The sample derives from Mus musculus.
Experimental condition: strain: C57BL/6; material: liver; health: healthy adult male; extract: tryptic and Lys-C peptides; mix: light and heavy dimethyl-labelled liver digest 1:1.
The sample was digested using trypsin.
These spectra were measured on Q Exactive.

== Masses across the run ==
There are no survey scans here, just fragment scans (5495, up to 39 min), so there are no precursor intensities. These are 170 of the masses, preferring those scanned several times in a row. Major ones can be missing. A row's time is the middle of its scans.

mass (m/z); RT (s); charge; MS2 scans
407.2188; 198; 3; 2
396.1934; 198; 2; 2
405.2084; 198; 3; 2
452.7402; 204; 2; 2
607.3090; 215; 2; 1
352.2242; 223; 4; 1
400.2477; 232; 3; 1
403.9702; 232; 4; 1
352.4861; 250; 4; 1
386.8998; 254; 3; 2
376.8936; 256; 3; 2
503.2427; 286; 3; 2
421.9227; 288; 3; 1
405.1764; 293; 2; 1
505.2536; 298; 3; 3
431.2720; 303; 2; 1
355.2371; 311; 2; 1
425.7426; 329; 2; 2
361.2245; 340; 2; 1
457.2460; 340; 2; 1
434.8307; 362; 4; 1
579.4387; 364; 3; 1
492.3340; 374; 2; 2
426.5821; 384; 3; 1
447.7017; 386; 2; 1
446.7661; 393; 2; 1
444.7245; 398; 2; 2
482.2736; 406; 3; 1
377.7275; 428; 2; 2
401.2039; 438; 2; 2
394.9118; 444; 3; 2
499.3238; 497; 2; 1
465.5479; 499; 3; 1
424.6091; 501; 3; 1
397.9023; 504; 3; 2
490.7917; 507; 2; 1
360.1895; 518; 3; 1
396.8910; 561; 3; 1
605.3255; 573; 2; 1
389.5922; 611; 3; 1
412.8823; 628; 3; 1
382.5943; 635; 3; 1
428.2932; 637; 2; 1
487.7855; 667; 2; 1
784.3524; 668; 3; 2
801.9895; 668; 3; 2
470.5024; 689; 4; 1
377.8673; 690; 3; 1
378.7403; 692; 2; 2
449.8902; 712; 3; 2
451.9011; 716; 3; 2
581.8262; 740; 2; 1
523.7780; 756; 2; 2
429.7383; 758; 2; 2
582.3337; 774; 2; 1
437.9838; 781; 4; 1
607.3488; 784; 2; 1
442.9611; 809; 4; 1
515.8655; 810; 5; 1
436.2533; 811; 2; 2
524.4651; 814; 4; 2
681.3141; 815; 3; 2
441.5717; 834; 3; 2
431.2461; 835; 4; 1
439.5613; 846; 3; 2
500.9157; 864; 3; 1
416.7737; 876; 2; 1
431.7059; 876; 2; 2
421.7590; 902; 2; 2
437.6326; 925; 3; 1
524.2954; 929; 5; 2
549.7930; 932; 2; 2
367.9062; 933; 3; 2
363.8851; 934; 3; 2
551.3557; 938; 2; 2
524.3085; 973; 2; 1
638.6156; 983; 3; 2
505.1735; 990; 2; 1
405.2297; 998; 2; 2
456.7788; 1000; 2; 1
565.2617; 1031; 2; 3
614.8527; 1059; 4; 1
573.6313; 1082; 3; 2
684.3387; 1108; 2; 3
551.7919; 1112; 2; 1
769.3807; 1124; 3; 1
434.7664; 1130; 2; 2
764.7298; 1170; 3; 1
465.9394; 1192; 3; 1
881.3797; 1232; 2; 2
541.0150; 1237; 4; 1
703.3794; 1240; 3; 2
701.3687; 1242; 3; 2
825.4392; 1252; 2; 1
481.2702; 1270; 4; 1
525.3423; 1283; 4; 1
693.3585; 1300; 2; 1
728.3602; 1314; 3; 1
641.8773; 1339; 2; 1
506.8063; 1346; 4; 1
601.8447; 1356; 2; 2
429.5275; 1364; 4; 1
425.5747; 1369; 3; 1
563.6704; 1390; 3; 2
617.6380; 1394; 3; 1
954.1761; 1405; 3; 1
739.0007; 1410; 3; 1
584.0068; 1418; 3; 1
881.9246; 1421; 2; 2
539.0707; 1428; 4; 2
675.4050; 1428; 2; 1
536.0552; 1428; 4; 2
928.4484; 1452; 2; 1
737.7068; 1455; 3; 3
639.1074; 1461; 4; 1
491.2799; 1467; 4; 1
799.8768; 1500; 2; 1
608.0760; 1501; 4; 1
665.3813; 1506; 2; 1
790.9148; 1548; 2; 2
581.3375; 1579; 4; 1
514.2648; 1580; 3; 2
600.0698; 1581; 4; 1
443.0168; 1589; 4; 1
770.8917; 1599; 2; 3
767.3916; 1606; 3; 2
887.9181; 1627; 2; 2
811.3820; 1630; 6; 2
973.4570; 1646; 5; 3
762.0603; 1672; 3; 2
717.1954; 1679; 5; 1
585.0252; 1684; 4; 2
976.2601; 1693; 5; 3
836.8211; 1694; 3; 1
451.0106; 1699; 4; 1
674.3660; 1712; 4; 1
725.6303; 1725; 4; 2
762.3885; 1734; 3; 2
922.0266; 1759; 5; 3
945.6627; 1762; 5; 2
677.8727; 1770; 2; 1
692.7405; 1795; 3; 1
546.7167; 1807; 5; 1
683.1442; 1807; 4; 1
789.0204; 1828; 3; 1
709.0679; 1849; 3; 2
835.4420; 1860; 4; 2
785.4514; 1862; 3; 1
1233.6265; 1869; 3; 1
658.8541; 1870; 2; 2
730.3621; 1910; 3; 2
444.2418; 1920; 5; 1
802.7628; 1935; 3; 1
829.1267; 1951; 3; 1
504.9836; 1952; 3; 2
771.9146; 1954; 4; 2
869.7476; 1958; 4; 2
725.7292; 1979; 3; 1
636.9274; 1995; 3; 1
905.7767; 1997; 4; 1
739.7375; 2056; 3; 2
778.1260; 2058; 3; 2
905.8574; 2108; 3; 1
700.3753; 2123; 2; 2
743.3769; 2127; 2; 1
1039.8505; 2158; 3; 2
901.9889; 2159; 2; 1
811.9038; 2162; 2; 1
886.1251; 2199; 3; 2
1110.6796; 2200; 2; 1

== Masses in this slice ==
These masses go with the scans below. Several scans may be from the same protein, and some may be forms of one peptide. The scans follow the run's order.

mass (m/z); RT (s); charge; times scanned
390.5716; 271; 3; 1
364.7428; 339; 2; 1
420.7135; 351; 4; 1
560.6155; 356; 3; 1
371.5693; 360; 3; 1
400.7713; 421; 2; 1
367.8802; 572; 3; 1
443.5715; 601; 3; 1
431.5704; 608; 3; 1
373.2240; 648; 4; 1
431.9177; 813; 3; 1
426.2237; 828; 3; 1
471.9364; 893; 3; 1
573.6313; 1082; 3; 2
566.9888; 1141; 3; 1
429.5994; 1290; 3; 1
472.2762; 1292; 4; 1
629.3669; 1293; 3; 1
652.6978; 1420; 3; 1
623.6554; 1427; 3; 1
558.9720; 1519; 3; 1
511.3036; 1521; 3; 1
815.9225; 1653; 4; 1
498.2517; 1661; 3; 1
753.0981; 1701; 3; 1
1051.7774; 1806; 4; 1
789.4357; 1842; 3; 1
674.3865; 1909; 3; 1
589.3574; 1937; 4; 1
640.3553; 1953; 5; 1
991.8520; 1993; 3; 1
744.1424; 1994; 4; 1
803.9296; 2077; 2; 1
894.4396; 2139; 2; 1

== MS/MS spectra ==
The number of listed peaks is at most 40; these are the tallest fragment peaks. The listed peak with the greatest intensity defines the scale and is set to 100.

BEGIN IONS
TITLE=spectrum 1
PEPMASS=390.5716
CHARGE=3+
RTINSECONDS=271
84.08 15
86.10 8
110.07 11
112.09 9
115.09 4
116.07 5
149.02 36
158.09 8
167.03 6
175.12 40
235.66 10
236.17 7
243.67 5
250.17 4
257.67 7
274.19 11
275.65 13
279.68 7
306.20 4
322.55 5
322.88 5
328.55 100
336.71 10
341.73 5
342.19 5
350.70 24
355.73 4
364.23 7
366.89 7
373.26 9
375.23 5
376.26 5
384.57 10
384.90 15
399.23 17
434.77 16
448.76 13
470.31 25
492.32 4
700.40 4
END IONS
Assignment: ADK(me2)K(me2)SNPVVR
Conf.: 85%
Alternatives: other 15%
Explained peaks: y_1 (175.12), y_2 (274.19), y_3 (373.26), y_4 (470.31), y_4 2+ (235.66), y_8 2+ (492.32), y_8 3+ (328.55), y_9 3+ (366.89), b_4 2+ (250.17), b_6 (700.40), b_6 2+ (350.70), b_7 2+ (399.23), b_8 2+ (448.76), y_1-NH3 (158.09), b_6-NH3 2+ (342.19), precursor-H2O 3+ (384.57), precursor-NH3 3+ (384.90), imm(R-NH3) (112.09)

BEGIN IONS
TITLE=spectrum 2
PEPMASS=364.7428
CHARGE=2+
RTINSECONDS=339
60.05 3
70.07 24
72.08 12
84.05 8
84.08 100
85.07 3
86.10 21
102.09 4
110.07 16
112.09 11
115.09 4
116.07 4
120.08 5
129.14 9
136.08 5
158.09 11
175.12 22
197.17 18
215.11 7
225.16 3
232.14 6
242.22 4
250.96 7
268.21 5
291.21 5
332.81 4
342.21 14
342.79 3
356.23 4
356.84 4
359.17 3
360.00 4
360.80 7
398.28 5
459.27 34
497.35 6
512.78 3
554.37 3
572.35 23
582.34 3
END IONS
Assignment: (me2)-KIGAVGR
Conf.: 80%
Alternatives: K(me2)IGAVGR 10%
Explained peaks for the first candidate: y_1 (175.12), y_2 (232.14), y_5 (459.27), y_6 (572.35), b_4 (398.28), b_5 (497.35), b_6 (554.37), y_1-NH3 (158.09), y_2-NH3 (215.11), a_1 (129.14), a_2 (242.22), precursor-NH3 2+ (356.23), imm(V) (72.08), imm(K-NH3) (84.08), imm(L/I) (86.10), imm(R-NH3) (112.09)

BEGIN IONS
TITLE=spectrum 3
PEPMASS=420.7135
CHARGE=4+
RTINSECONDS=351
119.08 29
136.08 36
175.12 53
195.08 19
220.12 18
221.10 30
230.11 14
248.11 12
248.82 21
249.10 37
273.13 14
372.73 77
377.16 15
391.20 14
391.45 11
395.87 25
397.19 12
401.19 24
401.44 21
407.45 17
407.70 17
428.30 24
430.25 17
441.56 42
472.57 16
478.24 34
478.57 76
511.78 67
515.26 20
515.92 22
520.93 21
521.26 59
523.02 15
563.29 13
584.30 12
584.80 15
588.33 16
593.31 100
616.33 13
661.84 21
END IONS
Assignment: TQQHYYDK(me2)C(cam)PK(me2)R
Conf.: 90%
Explained peaks: y_1 (175.12), y_3 (428.30), y_4 (588.33), y_5 2+ (372.73), y_5 3+ (248.82), y_6 2+ (430.25), y_7 2+ (511.78), y_8 2+ (593.31), y_8 3+ (395.87), y_9 2+ (661.84), y_9 3+ (441.56), b_2 (230.11), y_8-H2O 2+ (584.30), y_8-NH3 2+ (584.80), imm(Y) (136.08)

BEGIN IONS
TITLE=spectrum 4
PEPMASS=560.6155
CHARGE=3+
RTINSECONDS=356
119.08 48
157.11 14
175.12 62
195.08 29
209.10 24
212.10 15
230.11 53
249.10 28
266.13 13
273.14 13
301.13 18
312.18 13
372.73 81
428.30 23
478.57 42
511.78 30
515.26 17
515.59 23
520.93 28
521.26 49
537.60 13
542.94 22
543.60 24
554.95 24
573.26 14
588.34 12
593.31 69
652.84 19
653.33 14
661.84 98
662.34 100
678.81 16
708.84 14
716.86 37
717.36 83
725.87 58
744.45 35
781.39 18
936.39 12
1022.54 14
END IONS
Same neutral mass as scan 3, at another charge and at about the same time. The peaks in common include scan 3's b_2, y_1, y_3, y_5 2+, y_7 2+, y_8 2+ and y_9 2+.
Assignment: TQQHYYDK(me2)C(cam)PK(me2)R
Conf.: 90%
Explained peaks: y_1 (175.12), y_3 (428.30), y_5 (744.45), y_5 2+ (372.73), y_7 (1022.54), y_7 2+ (511.78), y_8 2+ (593.31), y_9 2+ (661.84), y_10 2+ (725.87), b_2 (230.11), b_7 (936.39), y_1-H2O (157.11), y_9-H2O 2+ (652.84), y_9-NH3 2+ (653.33), y_10-H2O 2+ (716.86), y_10-NH3 2+ (717.36), y_11-NH3 2+ (781.39), b_2-H2O (212.10), precursor-NH3 3+ (554.95), int. QH (266.13), int. HY-CO (273.14), int. HY (301.13), y_9 2+ M+1 (662.34)

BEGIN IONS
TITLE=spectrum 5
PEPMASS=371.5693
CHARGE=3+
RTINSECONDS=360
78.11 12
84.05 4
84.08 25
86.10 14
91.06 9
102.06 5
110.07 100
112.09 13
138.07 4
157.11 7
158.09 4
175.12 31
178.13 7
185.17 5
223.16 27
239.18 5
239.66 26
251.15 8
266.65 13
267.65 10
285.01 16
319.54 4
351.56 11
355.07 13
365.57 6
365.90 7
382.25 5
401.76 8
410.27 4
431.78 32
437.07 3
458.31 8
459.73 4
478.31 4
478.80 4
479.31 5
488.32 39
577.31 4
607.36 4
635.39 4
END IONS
Assignment: HIVK(me2)EFK(me2)R
Conf.: 90%
Explained peaks: y_1 (175.12), y_3 (478.31), y_3 2+ (239.66), y_4 (607.36), y_5 2+ (382.25), y_6 2+ (431.78), y_7 2+ (488.32), b_2 (251.15), b_5 (635.39), y_1-H2O (157.11), y_1-NH3 (158.09), y_7-H2O 2+ (479.31), a_2 (223.16), precursor-H2O 3+ (365.57), precursor-NH3 3+ (365.90), imm(E-H2O) (84.05), imm(L/I) (86.10), imm(E) (102.06), imm(H) (110.07), imm(R-NH3) (112.09)

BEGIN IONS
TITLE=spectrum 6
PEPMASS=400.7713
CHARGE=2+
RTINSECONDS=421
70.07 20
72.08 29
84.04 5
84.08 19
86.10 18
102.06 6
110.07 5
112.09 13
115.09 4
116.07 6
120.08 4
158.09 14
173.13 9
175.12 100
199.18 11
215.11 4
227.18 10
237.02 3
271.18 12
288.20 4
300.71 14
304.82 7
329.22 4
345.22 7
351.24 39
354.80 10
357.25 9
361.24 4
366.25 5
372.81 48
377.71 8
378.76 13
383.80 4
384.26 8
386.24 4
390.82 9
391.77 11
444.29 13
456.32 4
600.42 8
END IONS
Assignment: VTK(me2)VLGR
Conf.: 90%
Explained peaks: y_1 (175.12), y_3 (345.22), y_4 (444.29), y_5 (600.42), y_5 2+ (300.71), y_6 2+ (351.24), b_3 (357.25), b_4 (456.32), y_1-NH3 (158.09), y_2-NH3 (215.11), a_2 (173.13), precursor-H2O 2+ (391.77), imm(V) (72.08), imm(L/I) (86.10), imm(R-NH3) (112.09)

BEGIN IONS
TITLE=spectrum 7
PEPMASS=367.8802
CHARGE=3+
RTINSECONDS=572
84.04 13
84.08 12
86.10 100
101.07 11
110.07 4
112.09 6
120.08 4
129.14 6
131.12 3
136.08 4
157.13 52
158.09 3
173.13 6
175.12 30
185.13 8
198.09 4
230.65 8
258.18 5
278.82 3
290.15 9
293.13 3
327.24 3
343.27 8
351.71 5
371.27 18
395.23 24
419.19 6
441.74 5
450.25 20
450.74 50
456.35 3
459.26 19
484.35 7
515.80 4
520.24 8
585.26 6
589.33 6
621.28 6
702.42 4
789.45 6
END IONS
Assignment: ALQSIEK(me2)ER
Conf.: 90%
Explained peaks: y_1 (175.12), y_3 2+ (230.65), y_4 (589.33), y_5 (702.42), y_5 2+ (351.71), y_6 (789.45), y_6 2+ (395.23), y_7 2+ (459.26), y_8 2+ (515.80), b_2 (185.13), y_1-NH3 (158.09), y_7-H2O 2+ (450.25), y_7-NH3 2+ (450.74), a_2 (157.13), imm(E-H2O) (84.04), imm(L/I) (86.10), imm(Q) (101.07), imm(R-NH3) (112.09)

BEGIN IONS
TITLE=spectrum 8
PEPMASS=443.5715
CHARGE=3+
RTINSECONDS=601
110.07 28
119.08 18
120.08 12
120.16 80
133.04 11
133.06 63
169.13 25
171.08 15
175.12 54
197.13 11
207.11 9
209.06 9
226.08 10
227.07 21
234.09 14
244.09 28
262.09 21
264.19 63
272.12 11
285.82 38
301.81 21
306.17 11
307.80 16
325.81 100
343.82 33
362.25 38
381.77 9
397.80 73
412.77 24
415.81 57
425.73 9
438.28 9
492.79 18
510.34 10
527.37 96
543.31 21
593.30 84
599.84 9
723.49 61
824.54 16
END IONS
Assignment: DQTC(cam)TPVPVK(me2)R
Conf.: 85%
Alternatives: other 15%
Explained peaks: y_1 (175.12), y_4 (527.37), y_4 2+ (264.19), y_6 (723.49), y_6 2+ (362.25), y_7 (824.54), y_7 2+ (412.77), y_8 2+ (492.79), y_9 2+ (543.31), b_2 (244.09), y_4-NH3 (510.34), b_2-H2O (226.08), b_2-NH3 (227.07), imm(C(cam)) (133.04)

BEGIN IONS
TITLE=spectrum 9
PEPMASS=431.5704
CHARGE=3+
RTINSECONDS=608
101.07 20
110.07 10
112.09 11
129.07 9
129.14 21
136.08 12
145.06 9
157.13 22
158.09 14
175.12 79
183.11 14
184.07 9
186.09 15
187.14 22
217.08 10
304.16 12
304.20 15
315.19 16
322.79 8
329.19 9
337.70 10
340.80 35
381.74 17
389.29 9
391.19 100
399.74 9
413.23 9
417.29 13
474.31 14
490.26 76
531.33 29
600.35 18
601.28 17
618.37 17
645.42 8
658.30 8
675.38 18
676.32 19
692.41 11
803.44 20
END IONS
Assignment: K(me2)FIGGSGQVSER
Conf.: 90%
Explained peaks: y_1 (175.12), y_2 (304.16), y_3 (391.19), y_4 (490.26), b_2 (304.20), b_3 (417.29), b_4 (474.31), b_5 (531.33), b_6 (618.37), b_7 (675.38), b_8 (803.44), y_1-NH3 (158.09), b_6-H2O (600.35), b_7-H2O 2+ (329.19), a_1 (129.14), a_3 (389.29), int. GS (145.06), int. GQ (186.09), int. SE (217.08), imm(Q) (101.07), imm(R-NH3) (112.09)

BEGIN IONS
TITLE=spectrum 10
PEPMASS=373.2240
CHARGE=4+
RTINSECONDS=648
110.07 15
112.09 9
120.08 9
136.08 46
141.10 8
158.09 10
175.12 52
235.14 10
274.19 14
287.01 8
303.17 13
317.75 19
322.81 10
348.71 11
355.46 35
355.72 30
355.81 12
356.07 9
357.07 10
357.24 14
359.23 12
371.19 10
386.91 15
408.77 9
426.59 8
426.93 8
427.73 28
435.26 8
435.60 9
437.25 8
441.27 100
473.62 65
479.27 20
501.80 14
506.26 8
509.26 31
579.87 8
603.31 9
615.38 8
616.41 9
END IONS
Assignment: APYK(me2)GEVTTLK(me2)AR
Conf.: 90%
Explained peaks: y_1 (175.12), y_5 (616.41), y_6 2+ (359.23), y_7 2+ (408.77), y_9 2+ (501.80), y_10 2+ (579.87), y_10 3+ (386.91), y_11 3+ (441.27), y_12 3+ (473.62), y_12 4+ (355.46), y_1-NH3 (158.09), a_2 (141.10), int. YK(me2)GE (506.26), int. PYK(me2)GE (603.31), imm(R-NH3) (112.09), imm(Y) (136.08), y_12 4+ M+1 (355.72)

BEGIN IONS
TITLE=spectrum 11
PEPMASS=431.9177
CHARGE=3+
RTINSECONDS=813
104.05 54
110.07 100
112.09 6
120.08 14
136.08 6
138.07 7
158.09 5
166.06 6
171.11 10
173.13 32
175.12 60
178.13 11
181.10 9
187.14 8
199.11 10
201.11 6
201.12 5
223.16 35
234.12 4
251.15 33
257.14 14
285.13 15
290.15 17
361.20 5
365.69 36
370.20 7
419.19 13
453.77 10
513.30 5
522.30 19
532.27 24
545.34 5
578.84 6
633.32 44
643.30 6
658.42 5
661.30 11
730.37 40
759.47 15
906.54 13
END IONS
Assignment: HLHFTLVK(me2)DR
Conf.: 90%
Explained peaks: y_1 (175.12), y_2 (290.15), y_4 (545.34), y_5 (658.42), y_6 (759.47), y_7 (906.54), y_7 2+ (453.77), y_8 2+ (522.30), y_9 2+ (578.84), b_2 (251.15), y_1-NH3 (158.09), y_8-H2O 2+ (513.30), b_3-H2O (370.20), a_2 (223.16), int. HF-CO (257.14), int. HF (285.13), imm(H) (110.07), imm(R-NH3) (112.09), imm(F) (120.08)

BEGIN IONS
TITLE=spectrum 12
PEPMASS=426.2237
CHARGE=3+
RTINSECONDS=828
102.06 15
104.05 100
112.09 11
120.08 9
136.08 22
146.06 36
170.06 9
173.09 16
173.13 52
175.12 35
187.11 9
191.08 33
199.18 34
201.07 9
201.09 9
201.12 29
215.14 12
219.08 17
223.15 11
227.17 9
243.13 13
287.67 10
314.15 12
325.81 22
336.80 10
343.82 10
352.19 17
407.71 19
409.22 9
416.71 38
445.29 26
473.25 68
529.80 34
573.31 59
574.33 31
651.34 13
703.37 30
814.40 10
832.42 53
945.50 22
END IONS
Assignment: MSLIEEEGGK(me2)R
Conf.: 85%
Alternatives: other 15%
Explained peaks: y_1 (175.12), y_4 (445.29), y_4 2+ (223.15), y_5 (574.33), y_5 2+ (287.67), y_6 (703.37), y_6 2+ (352.19), y_7 (832.42), y_7 2+ (416.71), y_8 (945.50), y_8 2+ (473.25), y_9 2+ (529.80), y_10 2+ (573.31), b_2 (219.08), y_7-H2O (814.40), y_7-H2O 2+ (407.71), b_2-H2O (201.07), b_3-H2O (314.15), a_2 (191.08), int. SL-CO (173.13), int. LI-CO (199.18), int. SL (201.12), int. IE-CO (215.14), int. LI (227.17), int. IE (243.13), imm(E) (102.06), imm(M) (104.05), imm(R-NH3) (112.09)

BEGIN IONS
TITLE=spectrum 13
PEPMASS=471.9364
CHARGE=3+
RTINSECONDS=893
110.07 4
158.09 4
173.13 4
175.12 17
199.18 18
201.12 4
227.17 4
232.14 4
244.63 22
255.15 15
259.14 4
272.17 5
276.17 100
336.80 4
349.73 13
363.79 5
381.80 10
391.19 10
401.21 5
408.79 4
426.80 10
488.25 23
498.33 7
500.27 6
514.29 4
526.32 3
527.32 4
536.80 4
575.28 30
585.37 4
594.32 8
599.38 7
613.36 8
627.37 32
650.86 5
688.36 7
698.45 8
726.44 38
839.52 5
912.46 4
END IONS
Assignment: LIDK(me2)EVISPDTR
Conf.: 90%
Explained peaks: y_1 (175.12), y_2 (276.17), y_3 (391.19), y_4 (488.25), y_4 2+ (244.63), y_5 (575.28), y_6 (688.36), y_9 2+ (536.80), y_10 2+ (594.32), y_11 2+ (650.86), b_2 (227.17), b_4 (498.33), b_5 (627.37), b_6 (726.44), b_7 (839.52), y_1-NH3 (158.09), y_2-NH3 (259.14), a_2 (199.18), a_5 (599.38), a_6 (698.45), int. IS-CO (173.13), int. IS (201.12), int. DK(me2)E (401.21), int. DK(me2)EV (500.27), int. IDK(me2)E (514.29)

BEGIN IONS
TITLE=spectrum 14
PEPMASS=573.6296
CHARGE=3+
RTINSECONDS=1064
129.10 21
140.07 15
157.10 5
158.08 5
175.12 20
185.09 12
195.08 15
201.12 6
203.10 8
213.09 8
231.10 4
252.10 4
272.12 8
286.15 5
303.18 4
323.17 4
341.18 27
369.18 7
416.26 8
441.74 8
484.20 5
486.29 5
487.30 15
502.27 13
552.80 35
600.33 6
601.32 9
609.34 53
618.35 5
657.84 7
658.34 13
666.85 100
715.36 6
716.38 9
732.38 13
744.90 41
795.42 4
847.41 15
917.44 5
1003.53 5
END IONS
Assignment: ETGVDLTK(me2)DNMALQR
Conf.: 90%
Explained peaks: y_1 (175.12), y_2 (303.18), y_3 (416.26), y_4 (487.30), y_5 (618.35), y_6 (732.38), y_7 (847.41), y_8 (1003.53), y_8 2+ (502.27), y_9 2+ (552.80), y_10 2+ (609.34), y_11 2+ (666.85), y_12 2+ (716.38), y_13 2+ (744.90), y_14 2+ (795.42), b_2 (231.10), y_2-NH3 (286.15), y_6-NH3 (715.36), y_10-H2O 2+ (600.33), y_11-H2O 2+ (657.84), y_11-NH3 2+ (658.34), b_2-H2O (213.09), b_4-H2O (369.18), b_5-H2O (484.20), a_2 (203.10), int. GV-CO (129.10), int. GV (157.10), int. GVD (272.12), int. DLTK(me2) (486.29)

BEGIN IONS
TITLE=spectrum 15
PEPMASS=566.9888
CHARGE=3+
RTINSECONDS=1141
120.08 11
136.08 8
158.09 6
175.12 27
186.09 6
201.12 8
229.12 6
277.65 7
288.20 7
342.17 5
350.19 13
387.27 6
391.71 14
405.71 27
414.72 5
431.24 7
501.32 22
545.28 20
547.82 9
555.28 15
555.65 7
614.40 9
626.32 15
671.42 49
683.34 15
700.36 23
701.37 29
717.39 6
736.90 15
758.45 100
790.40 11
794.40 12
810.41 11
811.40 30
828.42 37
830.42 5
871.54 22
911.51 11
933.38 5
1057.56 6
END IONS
Assignment: QATK(me2)DAGQISGLNVLR
Conf.: 85%
Alternatives: other 15%
Explained peaks: y_1 (175.12), y_2 (288.20), y_3 (387.27), y_4 (501.32), y_5 (614.40), y_6 (671.42), y_7 (758.45), y_8 (871.54), b_7 (700.36), b_8 (828.42), b_8 2+ (414.72), y_1-NH3 (158.09), b_5-NH3 (555.28), b_5-H2O 2+ (277.65), b_6-NH3 (626.32), b_7-NH3 (683.34), b_7-NH3 2+ (342.17), b_8-H2O (810.41), b_8-NH3 (811.40), b_8-H2O 2+ (405.71), int. GQ (186.09), int. IS (201.12)

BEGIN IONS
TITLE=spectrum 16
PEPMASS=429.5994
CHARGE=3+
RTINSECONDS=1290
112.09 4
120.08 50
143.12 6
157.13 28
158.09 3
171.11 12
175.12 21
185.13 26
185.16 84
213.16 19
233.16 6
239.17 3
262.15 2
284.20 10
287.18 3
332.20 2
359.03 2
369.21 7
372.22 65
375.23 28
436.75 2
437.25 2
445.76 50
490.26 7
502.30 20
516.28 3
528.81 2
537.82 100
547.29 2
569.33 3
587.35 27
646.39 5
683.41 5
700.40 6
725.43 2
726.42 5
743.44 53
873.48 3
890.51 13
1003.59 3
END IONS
Assignment: IVALFPK(me2)DISR
Conf.: 90%
Explained peaks: y_1 (175.12), y_2 (262.15), y_3 (375.23), y_4 (490.26), y_5 (646.39), y_6 (743.44), y_6 2+ (372.22), y_7 (890.51), y_7 2+ (445.76), y_8 (1003.59), y_8 2+ (502.30), y_9 2+ (537.82), y_10 2+ (587.35), b_2 (213.16), b_3 (284.20), y_1-NH3 (158.09), y_6-H2O (725.43), y_6-NH3 (726.42), y_7-NH3 (873.48), y_7-H2O 2+ (436.75), y_7-NH3 2+ (437.25), y_9-H2O 2+ (528.81), a_2 (185.16), int. VA-CO (143.12), int. AL-CO (157.13), int. VA (171.11), int. AL (185.13), int. ALF (332.20), int. PK(me2)D (369.21), int. FPK(me2)D (516.28), int. PK(me2)DIS (569.33), imm(R-NH3) (112.09), imm(F) (120.08)

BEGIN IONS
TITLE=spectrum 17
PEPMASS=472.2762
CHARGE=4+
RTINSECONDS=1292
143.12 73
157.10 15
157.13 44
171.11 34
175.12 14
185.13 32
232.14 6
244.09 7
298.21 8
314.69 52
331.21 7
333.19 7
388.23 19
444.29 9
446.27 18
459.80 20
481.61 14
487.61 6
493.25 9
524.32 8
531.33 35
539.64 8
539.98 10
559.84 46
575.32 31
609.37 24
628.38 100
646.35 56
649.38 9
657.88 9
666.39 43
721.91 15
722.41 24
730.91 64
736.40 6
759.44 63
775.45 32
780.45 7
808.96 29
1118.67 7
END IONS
Assignment: GIVGVENVAELK(me2)K(me2)GFNR
Conf.: 90%
Explained peaks: y_1 (175.12), y_4 (493.25), y_5 (649.38), y_7 2+ (459.80), y_8 2+ (524.32), y_9 (1118.67), y_9 2+ (559.84), y_10 2+ (609.37), y_11 2+ (666.39), y_12 2+ (730.91), y_12 3+ (487.61), y_13 2+ (780.45), y_14 2+ (808.96), y_14 3+ (539.64), b_2 (171.11), y_11-NH3 2+ (657.88), y_12-H2O 2+ (721.91), y_12-NH3 2+ (722.41), a_2 (143.12), int. VG (157.10), int. EN (244.09), y_14 3+ M+1 (539.98)

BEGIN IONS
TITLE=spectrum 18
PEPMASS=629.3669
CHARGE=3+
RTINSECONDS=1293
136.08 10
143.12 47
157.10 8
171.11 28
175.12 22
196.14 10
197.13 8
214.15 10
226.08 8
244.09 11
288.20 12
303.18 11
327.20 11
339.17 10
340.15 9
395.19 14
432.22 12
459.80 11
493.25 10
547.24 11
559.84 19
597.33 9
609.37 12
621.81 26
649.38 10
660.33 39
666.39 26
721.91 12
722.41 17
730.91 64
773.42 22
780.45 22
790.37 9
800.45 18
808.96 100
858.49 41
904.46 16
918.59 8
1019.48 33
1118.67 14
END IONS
The same neutral mass as scan 17, in a different charge state and at about the same time. Recurring here: that scan's y_7 2+, y_9, y_9 2+, y_10 2+, y_11 2+, y_12 2+, y_13 2+ and y_14 2+.
Assignment: GIVGVENVAELK(me2)K(me2)GFNR
Conf.: 90%
Explained peaks: y_1 (175.12), y_4 (493.25), y_5 (649.38), y_7 (918.59), y_7 2+ (459.80), y_9 (1118.67), y_9 2+ (559.84), y_10 2+ (609.37), y_11 2+ (666.39), y_12 2+ (730.91), y_13 2+ (780.45), y_14 2+ (808.96), y_15 2+ (858.49), b_2 (171.11), b_4 (327.20), y_12-H2O 2+ (721.91), y_12-NH3 2+ (722.41), y_14-NH3 2+ (800.45), a_2 (143.12), int. VG (157.10), int. K(me2)G (214.15), int. EN-H2O (226.08), int. EN (244.09)

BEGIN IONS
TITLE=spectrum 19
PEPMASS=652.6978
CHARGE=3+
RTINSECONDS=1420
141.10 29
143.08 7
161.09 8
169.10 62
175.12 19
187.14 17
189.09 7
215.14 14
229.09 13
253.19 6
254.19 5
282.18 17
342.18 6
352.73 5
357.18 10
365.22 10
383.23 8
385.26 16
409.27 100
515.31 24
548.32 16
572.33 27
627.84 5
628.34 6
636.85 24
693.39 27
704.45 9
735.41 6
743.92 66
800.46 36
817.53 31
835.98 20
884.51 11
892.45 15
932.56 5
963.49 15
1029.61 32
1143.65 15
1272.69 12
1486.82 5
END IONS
Assignment: STPAITLENPDIK(me2)YPLR
Conf.: 90%
Explained peaks: y_1 (175.12), y_3 (385.26), y_4 (548.32), y_5 (704.45), y_5 2+ (352.73), y_6 (817.53), y_6 2+ (409.27), y_7 (932.56), y_8 (1029.61), y_8 2+ (515.31), y_9 (1143.65), y_9 2+ (572.33), y_10 (1272.69), y_10 2+ (636.85), y_11 2+ (693.39), y_12 (1486.82), y_12 2+ (743.92), y_13 2+ (800.46), y_14 2+ (835.98), y_15 2+ (884.51), b_2 (189.09), b_4 (357.18), y_10-H2O 2+ (627.84), y_12-NH3 2+ (735.41), a_2 (161.09), int. PA-CO (141.10), int. PA (169.10), int. IT-CO (187.14), int. IT (215.14), int. PAI (282.18), int. TPAI (383.23), y_10-H2O 2+ M+1 (628.34)

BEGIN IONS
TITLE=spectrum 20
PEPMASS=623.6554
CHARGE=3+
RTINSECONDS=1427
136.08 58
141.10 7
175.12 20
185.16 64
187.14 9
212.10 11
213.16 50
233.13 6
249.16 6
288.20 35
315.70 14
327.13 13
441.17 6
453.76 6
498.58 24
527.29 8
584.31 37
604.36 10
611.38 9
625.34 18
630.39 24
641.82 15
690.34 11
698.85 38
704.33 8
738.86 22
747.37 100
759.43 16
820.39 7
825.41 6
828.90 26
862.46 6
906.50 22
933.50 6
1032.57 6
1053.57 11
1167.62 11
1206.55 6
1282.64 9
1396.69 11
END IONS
Assignment: VLYPNDNFFEGK(me2)ELR
Conf.: 85%
Alternatives: other 15%
Explained peaks: y_1 (175.12), y_2 (288.20), y_5 (630.39), y_5 2+ (315.70), y_6 (759.43), y_7 (906.50), y_7 2+ (453.76), y_8 (1053.57), y_8 2+ (527.29), y_9 (1167.62), y_9 2+ (584.31), y_10 (1282.64), y_10 2+ (641.82), y_11 (1396.69), y_11 2+ (698.85), y_12 2+ (747.37), y_12 3+ (498.58), y_13 2+ (828.90), b_2 (213.16), y_11-NH3 2+ (690.34), y_12-NH3 2+ (738.86), y_13-NH3 2+ (820.39), a_2 (185.16), int. PN (212.10), int. PND (327.13), int. PNDN (441.17), imm(Y) (136.08)

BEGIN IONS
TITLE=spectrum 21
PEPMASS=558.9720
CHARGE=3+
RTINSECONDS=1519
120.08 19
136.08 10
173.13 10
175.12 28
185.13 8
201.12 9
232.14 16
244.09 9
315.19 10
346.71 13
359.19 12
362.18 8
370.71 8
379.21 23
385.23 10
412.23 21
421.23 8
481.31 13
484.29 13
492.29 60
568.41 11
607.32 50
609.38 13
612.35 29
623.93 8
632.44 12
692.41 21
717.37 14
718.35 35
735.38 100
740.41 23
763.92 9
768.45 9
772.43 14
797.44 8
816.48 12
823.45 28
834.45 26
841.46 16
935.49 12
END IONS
Assignment: MPK(me2)VQQTVQDLFGR
Conf.: 85%
Alternatives: other 15%
Explained peaks: y_1 (175.12), y_2 (232.14), y_3 (379.21), y_4 (492.29), y_5 (607.32), y_6 (735.38), y_7 (834.45), y_8 (935.49), y_13 2+ (772.43), b_3 (385.23), b_4 (484.29), b_5 (612.35), b_6 (740.41), b_6 2+ (370.71), b_7 (841.46), b_7 2+ (421.23), y_3-NH3 (362.18), y_6-H2O (717.37), y_6-NH3 (718.35), y_6-H2O 2+ (359.19), y_13-NH3 2+ (763.92), b_7-H2O (823.45), b_7-H2O 2+ (412.23), int. TV-CO (173.13), int. TV (201.12), int. QD (244.09), int. PK(me2)VQ (481.31), imm(F) (120.08)

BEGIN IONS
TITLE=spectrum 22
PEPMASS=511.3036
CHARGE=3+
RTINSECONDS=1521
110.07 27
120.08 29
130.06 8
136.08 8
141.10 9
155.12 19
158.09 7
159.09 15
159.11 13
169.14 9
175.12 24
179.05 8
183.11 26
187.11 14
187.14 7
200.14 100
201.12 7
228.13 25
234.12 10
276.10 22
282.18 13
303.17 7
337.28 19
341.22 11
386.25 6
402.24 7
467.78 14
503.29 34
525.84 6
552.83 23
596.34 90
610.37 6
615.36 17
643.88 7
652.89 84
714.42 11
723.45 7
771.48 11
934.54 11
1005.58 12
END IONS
Assignment: NLLSVAYK(me2)NVVGAR
Conf.: 90%
Explained peaks: y_1 (175.12), y_3 (303.17), y_4 (402.24), y_6 (615.36), y_7 (771.48), y_7 2+ (386.25), y_8 (934.54), y_8 2+ (467.78), y_9 (1005.58), y_9 2+ (503.29), y_10 2+ (552.83), y_11 2+ (596.34), y_12 2+ (652.89), b_2 (228.13), b_3 (341.22), b_12 2+ (643.88), y_1-NH3 (158.09), a_2 (200.14), int. SV-CO (159.11), int. LS-H2O (183.11), int. SV (187.11), int. LS (201.12), imm(Y) (136.08)

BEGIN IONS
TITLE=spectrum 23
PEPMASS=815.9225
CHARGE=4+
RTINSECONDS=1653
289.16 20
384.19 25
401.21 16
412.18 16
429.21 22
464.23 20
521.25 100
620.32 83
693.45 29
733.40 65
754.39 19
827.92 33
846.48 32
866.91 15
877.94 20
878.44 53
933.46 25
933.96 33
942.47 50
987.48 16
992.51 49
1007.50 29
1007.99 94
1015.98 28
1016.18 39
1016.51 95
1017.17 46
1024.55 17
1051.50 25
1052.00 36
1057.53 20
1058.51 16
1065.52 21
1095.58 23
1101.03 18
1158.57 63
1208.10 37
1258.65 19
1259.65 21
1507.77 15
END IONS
Assignment: TIAPC(cam)QK(me2)AMQDAEVSK(me2)SDIGEVILVGGMTR
Conf.: 30%
Alternatives: other 70%
Explained peaks: y_4 (464.23), y_5 (521.25), y_6 (620.32), y_7 (733.40), y_8 (846.48), y_27 3+ (992.51), y_28 3+ (1016.18), b_21 2+ (1158.57), b_22 2+ (1208.10), b_17-H2O 2+ (942.47), y_28 3+ M+1 (1016.51)

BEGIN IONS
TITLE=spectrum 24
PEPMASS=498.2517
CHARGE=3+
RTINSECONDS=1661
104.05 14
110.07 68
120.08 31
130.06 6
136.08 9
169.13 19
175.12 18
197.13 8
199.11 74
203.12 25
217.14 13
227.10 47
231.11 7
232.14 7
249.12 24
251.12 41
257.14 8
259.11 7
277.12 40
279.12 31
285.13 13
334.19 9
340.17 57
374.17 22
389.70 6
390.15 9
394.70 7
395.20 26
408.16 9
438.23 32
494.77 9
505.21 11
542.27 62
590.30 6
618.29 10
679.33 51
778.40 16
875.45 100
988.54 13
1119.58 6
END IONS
Assignment: PEFMLPVHFYGR
Conf.: 99%
Explained peaks: y_1 (175.12), y_2 (232.14), y_3 (395.20), y_4 (542.27), y_5 (679.33), y_5 2+ (340.17), y_6 (778.40), y_6 2+ (389.70), y_7 (875.45), y_7 2+ (438.23), y_8 (988.54), y_8 2+ (494.77), y_9 (1119.58), b_2 (227.10), b_3 (374.17), b_4 (505.21), b_5 (618.29), a_2 (199.11), a_5 (590.30), int. PV-CO (169.13), int. PV (197.13), int. EF-CO (249.12), int. FM-CO (251.12), int. HF-CO (257.14), int. EF-H2O (259.11), int. EF (277.12), int. FM (279.12), int. HF (285.13), int. PVH (334.19), int. EFM-H2O (390.15), int. EFM (408.16), imm(M) (104.05), imm(H) (110.07), imm(F) (120.08), imm(Y) (136.08)

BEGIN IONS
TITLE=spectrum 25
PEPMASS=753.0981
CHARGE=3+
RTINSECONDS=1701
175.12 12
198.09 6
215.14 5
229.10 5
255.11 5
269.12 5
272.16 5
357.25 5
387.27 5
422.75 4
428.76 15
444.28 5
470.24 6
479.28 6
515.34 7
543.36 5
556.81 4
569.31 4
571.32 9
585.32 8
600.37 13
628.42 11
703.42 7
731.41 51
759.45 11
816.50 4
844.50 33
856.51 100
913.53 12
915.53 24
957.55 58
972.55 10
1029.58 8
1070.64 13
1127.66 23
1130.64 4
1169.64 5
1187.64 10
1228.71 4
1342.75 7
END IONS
Assignment: TVK(me2)SVGMIAGGTGITPMLQVIR
Conf.: 85%
Alternatives: other 15%
Explained peaks: y_1 (175.12), y_3 (387.27), y_4 (515.34), y_6 (759.45), y_7 (856.51), y_7 2+ (428.76), y_8 (957.55), y_8 2+ (479.28), y_9 (1070.64), y_10 (1127.66), y_11 (1228.71), y_13 (1342.75), b_3 (357.25), b_4 (444.28), b_6 (600.37), b_7 (731.41), b_8 (844.50), b_8 2+ (422.75), b_9 (915.53), b_10 (972.55), b_11 (1029.58), b_13 (1187.64), b_12-H2O 2+ (556.81), b_13-H2O (1169.64), b_13-H2O 2+ (585.32), a_7 (703.42), a_8 (816.50), int. IT (215.14), int. PM (229.10), int. TGI (272.16), int. PMLQ (470.24), int. PMLQV (569.31)

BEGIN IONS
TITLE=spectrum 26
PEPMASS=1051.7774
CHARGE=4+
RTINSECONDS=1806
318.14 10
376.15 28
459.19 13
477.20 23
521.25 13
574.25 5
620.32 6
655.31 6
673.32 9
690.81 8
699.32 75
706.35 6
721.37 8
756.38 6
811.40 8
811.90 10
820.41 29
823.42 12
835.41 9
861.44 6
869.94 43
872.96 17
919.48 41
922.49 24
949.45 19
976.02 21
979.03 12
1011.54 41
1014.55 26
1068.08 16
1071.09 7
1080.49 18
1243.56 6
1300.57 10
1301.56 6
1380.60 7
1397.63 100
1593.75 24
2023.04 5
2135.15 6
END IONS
Assignment: unidentified

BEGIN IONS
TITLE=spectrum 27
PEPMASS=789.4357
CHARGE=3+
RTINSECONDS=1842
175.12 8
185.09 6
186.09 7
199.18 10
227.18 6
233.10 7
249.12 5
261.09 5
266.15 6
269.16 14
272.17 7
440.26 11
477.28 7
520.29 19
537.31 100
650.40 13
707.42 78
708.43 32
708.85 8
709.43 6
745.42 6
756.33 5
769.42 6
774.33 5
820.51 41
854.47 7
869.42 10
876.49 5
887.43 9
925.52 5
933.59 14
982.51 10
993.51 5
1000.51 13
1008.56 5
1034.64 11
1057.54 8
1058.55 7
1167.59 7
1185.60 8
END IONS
Assignment: EMAGDNK(me2)LLGQFTLIGIPPAPR
Conf.: 80%
Alternatives: other 20%
Explained peaks: y_1 (175.12), y_2 (272.17), y_4 (440.26), y_5 (537.31), y_5 2+ (269.16), y_6 (650.40), y_7 (707.42), y_8 (820.51), y_9 (933.59), y_10 (1034.64), b_2 (261.09), b_8 (887.43), b_9 (1000.51), b_10 (1057.54), b_11 (1185.60), y_5-NH3 (520.29), b_7-H2O (756.33), b_8-H2O (869.42), b_9-H2O (982.51), b_11-H2O (1167.59), b_13-NH3 2+ (708.85), a_2 (233.10), int. GQ (186.09), int. LL-CO (199.18), int. LL (227.18), int. FT (249.12), int. PPA (266.15)

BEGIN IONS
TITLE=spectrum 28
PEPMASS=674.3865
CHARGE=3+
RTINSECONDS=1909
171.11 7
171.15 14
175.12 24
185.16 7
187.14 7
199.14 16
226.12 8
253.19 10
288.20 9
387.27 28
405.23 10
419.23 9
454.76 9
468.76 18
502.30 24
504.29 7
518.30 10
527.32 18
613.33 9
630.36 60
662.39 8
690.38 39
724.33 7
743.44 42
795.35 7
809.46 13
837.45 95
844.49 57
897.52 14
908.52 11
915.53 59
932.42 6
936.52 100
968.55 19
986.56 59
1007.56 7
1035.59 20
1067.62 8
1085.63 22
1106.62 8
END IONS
Assignment: LK(me2)QEYFVVAATLQDVIR
Conf.: 85%
Alternatives: other 15%
Explained peaks: y_1 (175.12), y_2 (288.20), y_3 (387.27), y_4 (502.30), y_5 (630.36), y_6 (743.44), y_7 (844.49), y_8 (915.53), y_9 (986.56), y_10 (1085.63), b_4 (527.32), b_5 (690.38), b_6 (837.45), b_6 2+ (419.23), b_7 (936.52), b_7 2+ (468.76), b_8 (1035.59), b_8 2+ (518.30), b_9 (1106.62), y_5-NH3 (613.33), y_8-H2O (897.52), y_9-H2O (968.55), y_10-H2O (1067.62), b_2-NH3 (253.19), a_5 (662.39), a_6 (809.46), a_7 (908.52), int. VA (171.11), int. VV-CO (171.15), int. VV (199.14)

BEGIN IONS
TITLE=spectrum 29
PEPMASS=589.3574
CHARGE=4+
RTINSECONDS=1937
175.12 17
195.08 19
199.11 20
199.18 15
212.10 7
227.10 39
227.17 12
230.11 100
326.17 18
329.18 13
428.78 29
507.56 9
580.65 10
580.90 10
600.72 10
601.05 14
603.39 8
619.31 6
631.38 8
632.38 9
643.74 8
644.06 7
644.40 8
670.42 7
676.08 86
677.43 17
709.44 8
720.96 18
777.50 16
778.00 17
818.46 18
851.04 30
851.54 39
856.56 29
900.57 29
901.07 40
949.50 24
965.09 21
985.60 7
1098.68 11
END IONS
Assignment: TQVPEVFLSK(me2)VLEPTLK(me2)TLR
Conf.: 85%
Alternatives: other 15%
Explained peaks: y_1 (175.12), y_7 (856.56), y_7 2+ (428.78), y_8 (985.60), y_9 (1098.68), y_12 2+ (720.96), y_13 2+ (777.50), y_14 2+ (851.04), y_15 2+ (900.57), y_15 3+ (600.72), y_16 2+ (965.09), y_16 3+ (643.74), y_17 3+ (676.08), b_2 (230.11), b_3 (329.18), b_2-H2O (212.10), int. PT (199.11), int. PE (227.10), int. VPE (326.17), y_15 3+ M+1 (601.05), y_13 2+ M+1 (778.00), y_14 2+ M+1 (851.54), y_15 2+ M+1 (901.07)

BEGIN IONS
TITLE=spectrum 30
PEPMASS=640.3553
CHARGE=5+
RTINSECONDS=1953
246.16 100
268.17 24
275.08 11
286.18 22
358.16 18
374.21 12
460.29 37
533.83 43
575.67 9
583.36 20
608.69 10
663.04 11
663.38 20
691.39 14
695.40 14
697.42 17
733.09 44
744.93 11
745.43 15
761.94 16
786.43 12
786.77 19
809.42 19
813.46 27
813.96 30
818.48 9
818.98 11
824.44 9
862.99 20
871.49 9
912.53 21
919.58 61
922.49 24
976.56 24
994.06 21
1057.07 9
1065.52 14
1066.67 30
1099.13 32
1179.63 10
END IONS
Assignment: AITIASAVNC(cam)PLYVVHVMSK(me2)SAAK(me2)VVADAR
Conf.: 35%
Alternatives: other 65%
Explained peaks: y_2 (246.16), y_13 2+ (695.40), y_14 2+ (744.93), y_15 2+ (813.46), y_16 2+ (862.99), y_16 3+ (575.67), y_17 2+ (912.53), y_17 3+ (608.69), y_18 2+ (994.06), y_18 3+ (663.04), y_20 2+ (1099.13), y_20 3+ (733.09), y_21 3+ (786.43), y_22 3+ (824.44), b_3 (286.18), b_3-H2O (268.17), int. NC(cam) (275.08), int. PLY (374.21), y_18 3+ M+1 (663.38), y_14 2+ M+1 (745.43), y_21 3+ M+1 (786.77), y_15 2+ M+1 (813.96)

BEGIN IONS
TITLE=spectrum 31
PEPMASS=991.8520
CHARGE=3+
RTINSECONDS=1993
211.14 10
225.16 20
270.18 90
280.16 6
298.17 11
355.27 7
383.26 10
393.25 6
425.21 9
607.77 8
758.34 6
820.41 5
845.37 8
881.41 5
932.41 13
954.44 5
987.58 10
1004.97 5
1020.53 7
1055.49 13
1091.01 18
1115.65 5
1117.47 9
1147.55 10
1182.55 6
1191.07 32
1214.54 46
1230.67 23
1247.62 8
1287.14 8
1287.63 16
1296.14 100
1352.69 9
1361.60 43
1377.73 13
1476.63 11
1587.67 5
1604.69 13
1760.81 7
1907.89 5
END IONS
Assignment: AVVLPISLATTFK(me2)QDFPGQSSGFEYSR
Conf.: 90%
Explained peaks: y_3 (425.21), y_6 (758.34), y_7 (845.37), y_8 (932.41), y_11 (1214.54), y_11 2+ (607.77), y_12 (1361.60), y_13 (1476.63), y_14 (1604.69), y_15 (1760.81), y_16 (1907.89), y_16 2+ (954.44), y_17 2+ (1004.97), y_18 2+ (1055.49), y_19 2+ (1091.01), y_20 2+ (1147.55), y_21 2+ (1191.07), y_22 2+ (1247.62), y_23 2+ (1296.14), y_24 2+ (1352.69), b_3 (270.18), b_4 (383.26), y_14-NH3 (1587.67), y_21-NH3 2+ (1182.55), y_23-NH3 2+ (1287.63), a_4 (355.27), int. LP (211.14), int. PIS-H2O (280.16), int. PIS (298.17)

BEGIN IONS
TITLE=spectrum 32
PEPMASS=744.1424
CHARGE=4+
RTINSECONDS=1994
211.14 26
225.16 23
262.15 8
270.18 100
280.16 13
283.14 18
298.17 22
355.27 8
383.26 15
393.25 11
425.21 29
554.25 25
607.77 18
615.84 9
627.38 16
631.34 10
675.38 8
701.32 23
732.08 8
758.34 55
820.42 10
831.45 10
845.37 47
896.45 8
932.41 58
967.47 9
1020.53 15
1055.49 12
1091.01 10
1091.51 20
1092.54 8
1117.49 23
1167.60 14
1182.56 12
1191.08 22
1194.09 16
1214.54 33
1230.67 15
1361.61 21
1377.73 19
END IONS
Same neutral mass as scan 31, in a different charge state and at about the same time. The peaks in common include that scan's y_7, y_8, y_11, y_11 2+, y_12, y_18 2+, y_19 2+ and y_21 2+.
Assignment: AVVLPISLATTFK(me2)QDFPGQSSGFEYSR
Conf.: 80%
Alternatives: other 20%
Explained peaks: y_2 (262.15), y_3 (425.21), y_4 (554.25), y_5 (701.32), y_6 (758.34), y_7 (845.37), y_8 (932.41), y_10 (1117.49), y_11 (1214.54), y_11 2+ (607.77), y_12 (1361.61), y_18 2+ (1055.49), y_19 2+ (1091.01), y_21 2+ (1191.08), b_3 (270.18), b_4 (383.26), y_21-NH3 2+ (1182.56), a_4 (355.27), int. LP (211.14), int. PIS-H2O (280.16), int. PGQ (283.14), int. PIS (298.17), y_19 2+ M+1 (1091.51)

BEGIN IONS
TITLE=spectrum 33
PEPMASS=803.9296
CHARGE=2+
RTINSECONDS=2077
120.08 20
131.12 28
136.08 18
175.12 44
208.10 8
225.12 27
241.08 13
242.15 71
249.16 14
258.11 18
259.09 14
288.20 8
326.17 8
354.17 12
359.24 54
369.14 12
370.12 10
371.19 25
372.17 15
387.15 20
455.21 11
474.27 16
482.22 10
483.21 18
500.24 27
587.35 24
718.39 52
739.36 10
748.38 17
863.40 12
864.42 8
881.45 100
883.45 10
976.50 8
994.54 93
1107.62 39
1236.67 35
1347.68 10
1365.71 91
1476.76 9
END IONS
Assignment: IQEEILYMLDALR
Conf.: 99%
Explained peaks: y_1 (175.12), y_2 (288.20), y_3 (359.24), y_4 (474.27), y_5 (587.35), y_6 (718.39), y_7 (881.45), y_8 (994.54), y_9 (1107.62), y_10 (1236.67), y_11 (1365.71), b_2 (242.15), b_3 (371.19), b_4 (500.24), b_2-NH3 (225.12), b_3-NH3 (354.17), b_4-H2O (482.22), b_4-NH3 (483.21), int. EE-H2O (241.08), int. QE (258.11), int. EE (259.09), int. QEE-H2O (369.14), int. EEI (372.17), int. QEE (387.15), imm(Y) (136.08)

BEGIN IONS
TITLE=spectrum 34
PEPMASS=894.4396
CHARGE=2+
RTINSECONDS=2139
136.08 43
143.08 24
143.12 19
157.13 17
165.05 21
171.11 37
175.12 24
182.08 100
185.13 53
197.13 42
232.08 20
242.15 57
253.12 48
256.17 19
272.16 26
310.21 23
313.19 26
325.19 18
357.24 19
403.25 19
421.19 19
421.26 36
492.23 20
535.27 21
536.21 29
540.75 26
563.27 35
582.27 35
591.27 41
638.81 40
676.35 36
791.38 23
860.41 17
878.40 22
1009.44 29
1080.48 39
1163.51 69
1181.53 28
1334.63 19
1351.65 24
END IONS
Assignment: LAAC(cam)FLDSMATLGLAAY
Conf.: 99%
Explained peaks: y_1 (182.08), y_2 (253.12), b_2 (185.13), b_3 (256.17), b_5 (563.27), b_6 (676.35), b_7 (791.38), b_8 (878.40), b_9 (1009.44), b_10 (1080.48), b_11 (1181.53), b_13 (1351.65), b_8-H2O (860.41), b_11-H2O (1163.51), a_2 (157.13), a_5 (535.27), int. AA (143.08), int. LG-CO (143.12), int. LG (171.11), int. AC(cam) (232.08), int. GLA (242.15), int. TLG (272.16), int. GLAA (313.19), int. C(cam)FL (421.19), int. AC(cam)FL (492.23), int. C(cam)FLD (536.21), imm(Y) (136.08)

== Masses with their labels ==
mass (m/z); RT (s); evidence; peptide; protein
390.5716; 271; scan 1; ADK(me2)K(me2)SNPVVR; Cyb5r3
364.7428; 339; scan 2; (me2)-KIGAVGR (site uncertain); Slc27a2
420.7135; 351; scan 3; TQQHYYDK(me2)C(cam)PK(me2)R; Pygl
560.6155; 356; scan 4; TQQHYYDK(me2)C(cam)PK(me2)R; Pygl
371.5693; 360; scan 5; HIVK(me2)EFK(me2)R; Hspa9
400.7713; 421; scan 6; VTK(me2)VLGR; Rps28
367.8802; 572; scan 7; ALQSIEK(me2)ER; Tmem205
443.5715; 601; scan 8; DQTC(cam)TPVPVK(me2)R; Dpys
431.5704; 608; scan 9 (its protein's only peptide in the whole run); K(me2)FIGGSGQVSER; Maob (rests on one peptide)
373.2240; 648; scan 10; APYK(me2)GEVTTLK(me2)AR; Dpys
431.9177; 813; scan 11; HLHFTLVK(me2)DR; Pygl (or a close relative)
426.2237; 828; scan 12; MSLIEEEGGK(me2)R; Pygl
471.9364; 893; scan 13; LIDK(me2)EVISPDTR; Cyb5r3
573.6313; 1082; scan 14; ETGVDLTK(me2)DNMALQR; Hspa9
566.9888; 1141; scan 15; QATK(me2)DAGQISGLNVLR; Hspa9
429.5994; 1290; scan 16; IVALFPK(me2)DISR; Pygl
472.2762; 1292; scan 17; GIVGVENVAELK(me2)K(me2)GFNR; Pygl
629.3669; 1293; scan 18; GIVGVENVAELK(me2)K(me2)GFNR; Pygl
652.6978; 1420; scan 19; STPAITLENPDIK(me2)YPLR; Cyb5r3
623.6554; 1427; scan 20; VLYPNDNFFEGK(me2)ELR; Pygl (or a close relative)
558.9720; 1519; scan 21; MPK(me2)VQQTVQDLFGR; Hspa9
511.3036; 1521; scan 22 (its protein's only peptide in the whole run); NLLSVAYK(me2)NVVGAR; Ywhaz (or a close relative) (rests on one peptide)
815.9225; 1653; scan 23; TIAPC(cam)QK(me2)AMQDAEVSK(me2)SDIGEVILVGGMTR (only a guess); Hspa9, if the peptide is right
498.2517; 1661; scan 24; PEFMLPVHFYGR; Pygl
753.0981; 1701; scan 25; TVK(me2)SVGMIAGGTGITPMLQVIR; Cyb5r3
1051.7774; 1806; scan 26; not assigned; -
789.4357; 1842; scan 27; EMAGDNK(me2)LLGQFTLIGIPPAPR (uncertain); Hspa9, if the peptide is right
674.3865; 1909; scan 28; LK(me2)QEYFVVAATLQDVIR; Pygl
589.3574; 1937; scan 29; TQVPEVFLSK(me2)VLEPTLK(me2)TLR; Gc
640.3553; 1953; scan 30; AITIASAVNC(cam)PLYVVHVMSK(me2)SAAK(me2)VVADAR (only a guess); Dpys, if the peptide is right
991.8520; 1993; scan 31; AVVLPISLATTFK(me2)QDFPGQSSGFEYSR; Cth
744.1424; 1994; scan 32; AVVLPISLATTFK(me2)QDFPGQSSGFEYSR (uncertain); Cth, if the peptide is right
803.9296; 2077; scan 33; IQEEILYMLDALR; Cyp2c70
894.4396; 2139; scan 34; LAAC(cam)FLDSMATLGLAAY; Pygl (or a close relative)

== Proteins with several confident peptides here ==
- Scans 1, 13, 19 and 25: 4 peptides of NADH-cytochrome b5 reductase 3 (Cyb5r3, Q9DCN2). These scans cover residues 30-58 and 161-192 of its 301 residues.
- Scans 3, 4, 11, 12, 16, 17, 18, 20, 24, 28 and 34: 9 peptides of Glycogen phosphorylase, liver form (Pygl, Q9ET01). These scans cover residues 18-44, 71-82, 140-156, 195-206, 279-310, 415-425 and 429-439 of its 850 residues. 3 of the peptides could also come from a close relative.
- Scans 5, 14, 15 and 21: 4 peptides of Stress-70 protein, mitochondrial (Hspa9, P38647). These scans cover residues 203-218, 285-307 and 392-405 of its 679 residues. Scans 23 and 27 may belong here too.
- Scans 8 and 10: 2 peptides of Dihydropyrimidinase (Dpys, Q9EQF5). These scans cover residues 480-503 of its 519 residues. Scan 30 may belong here too.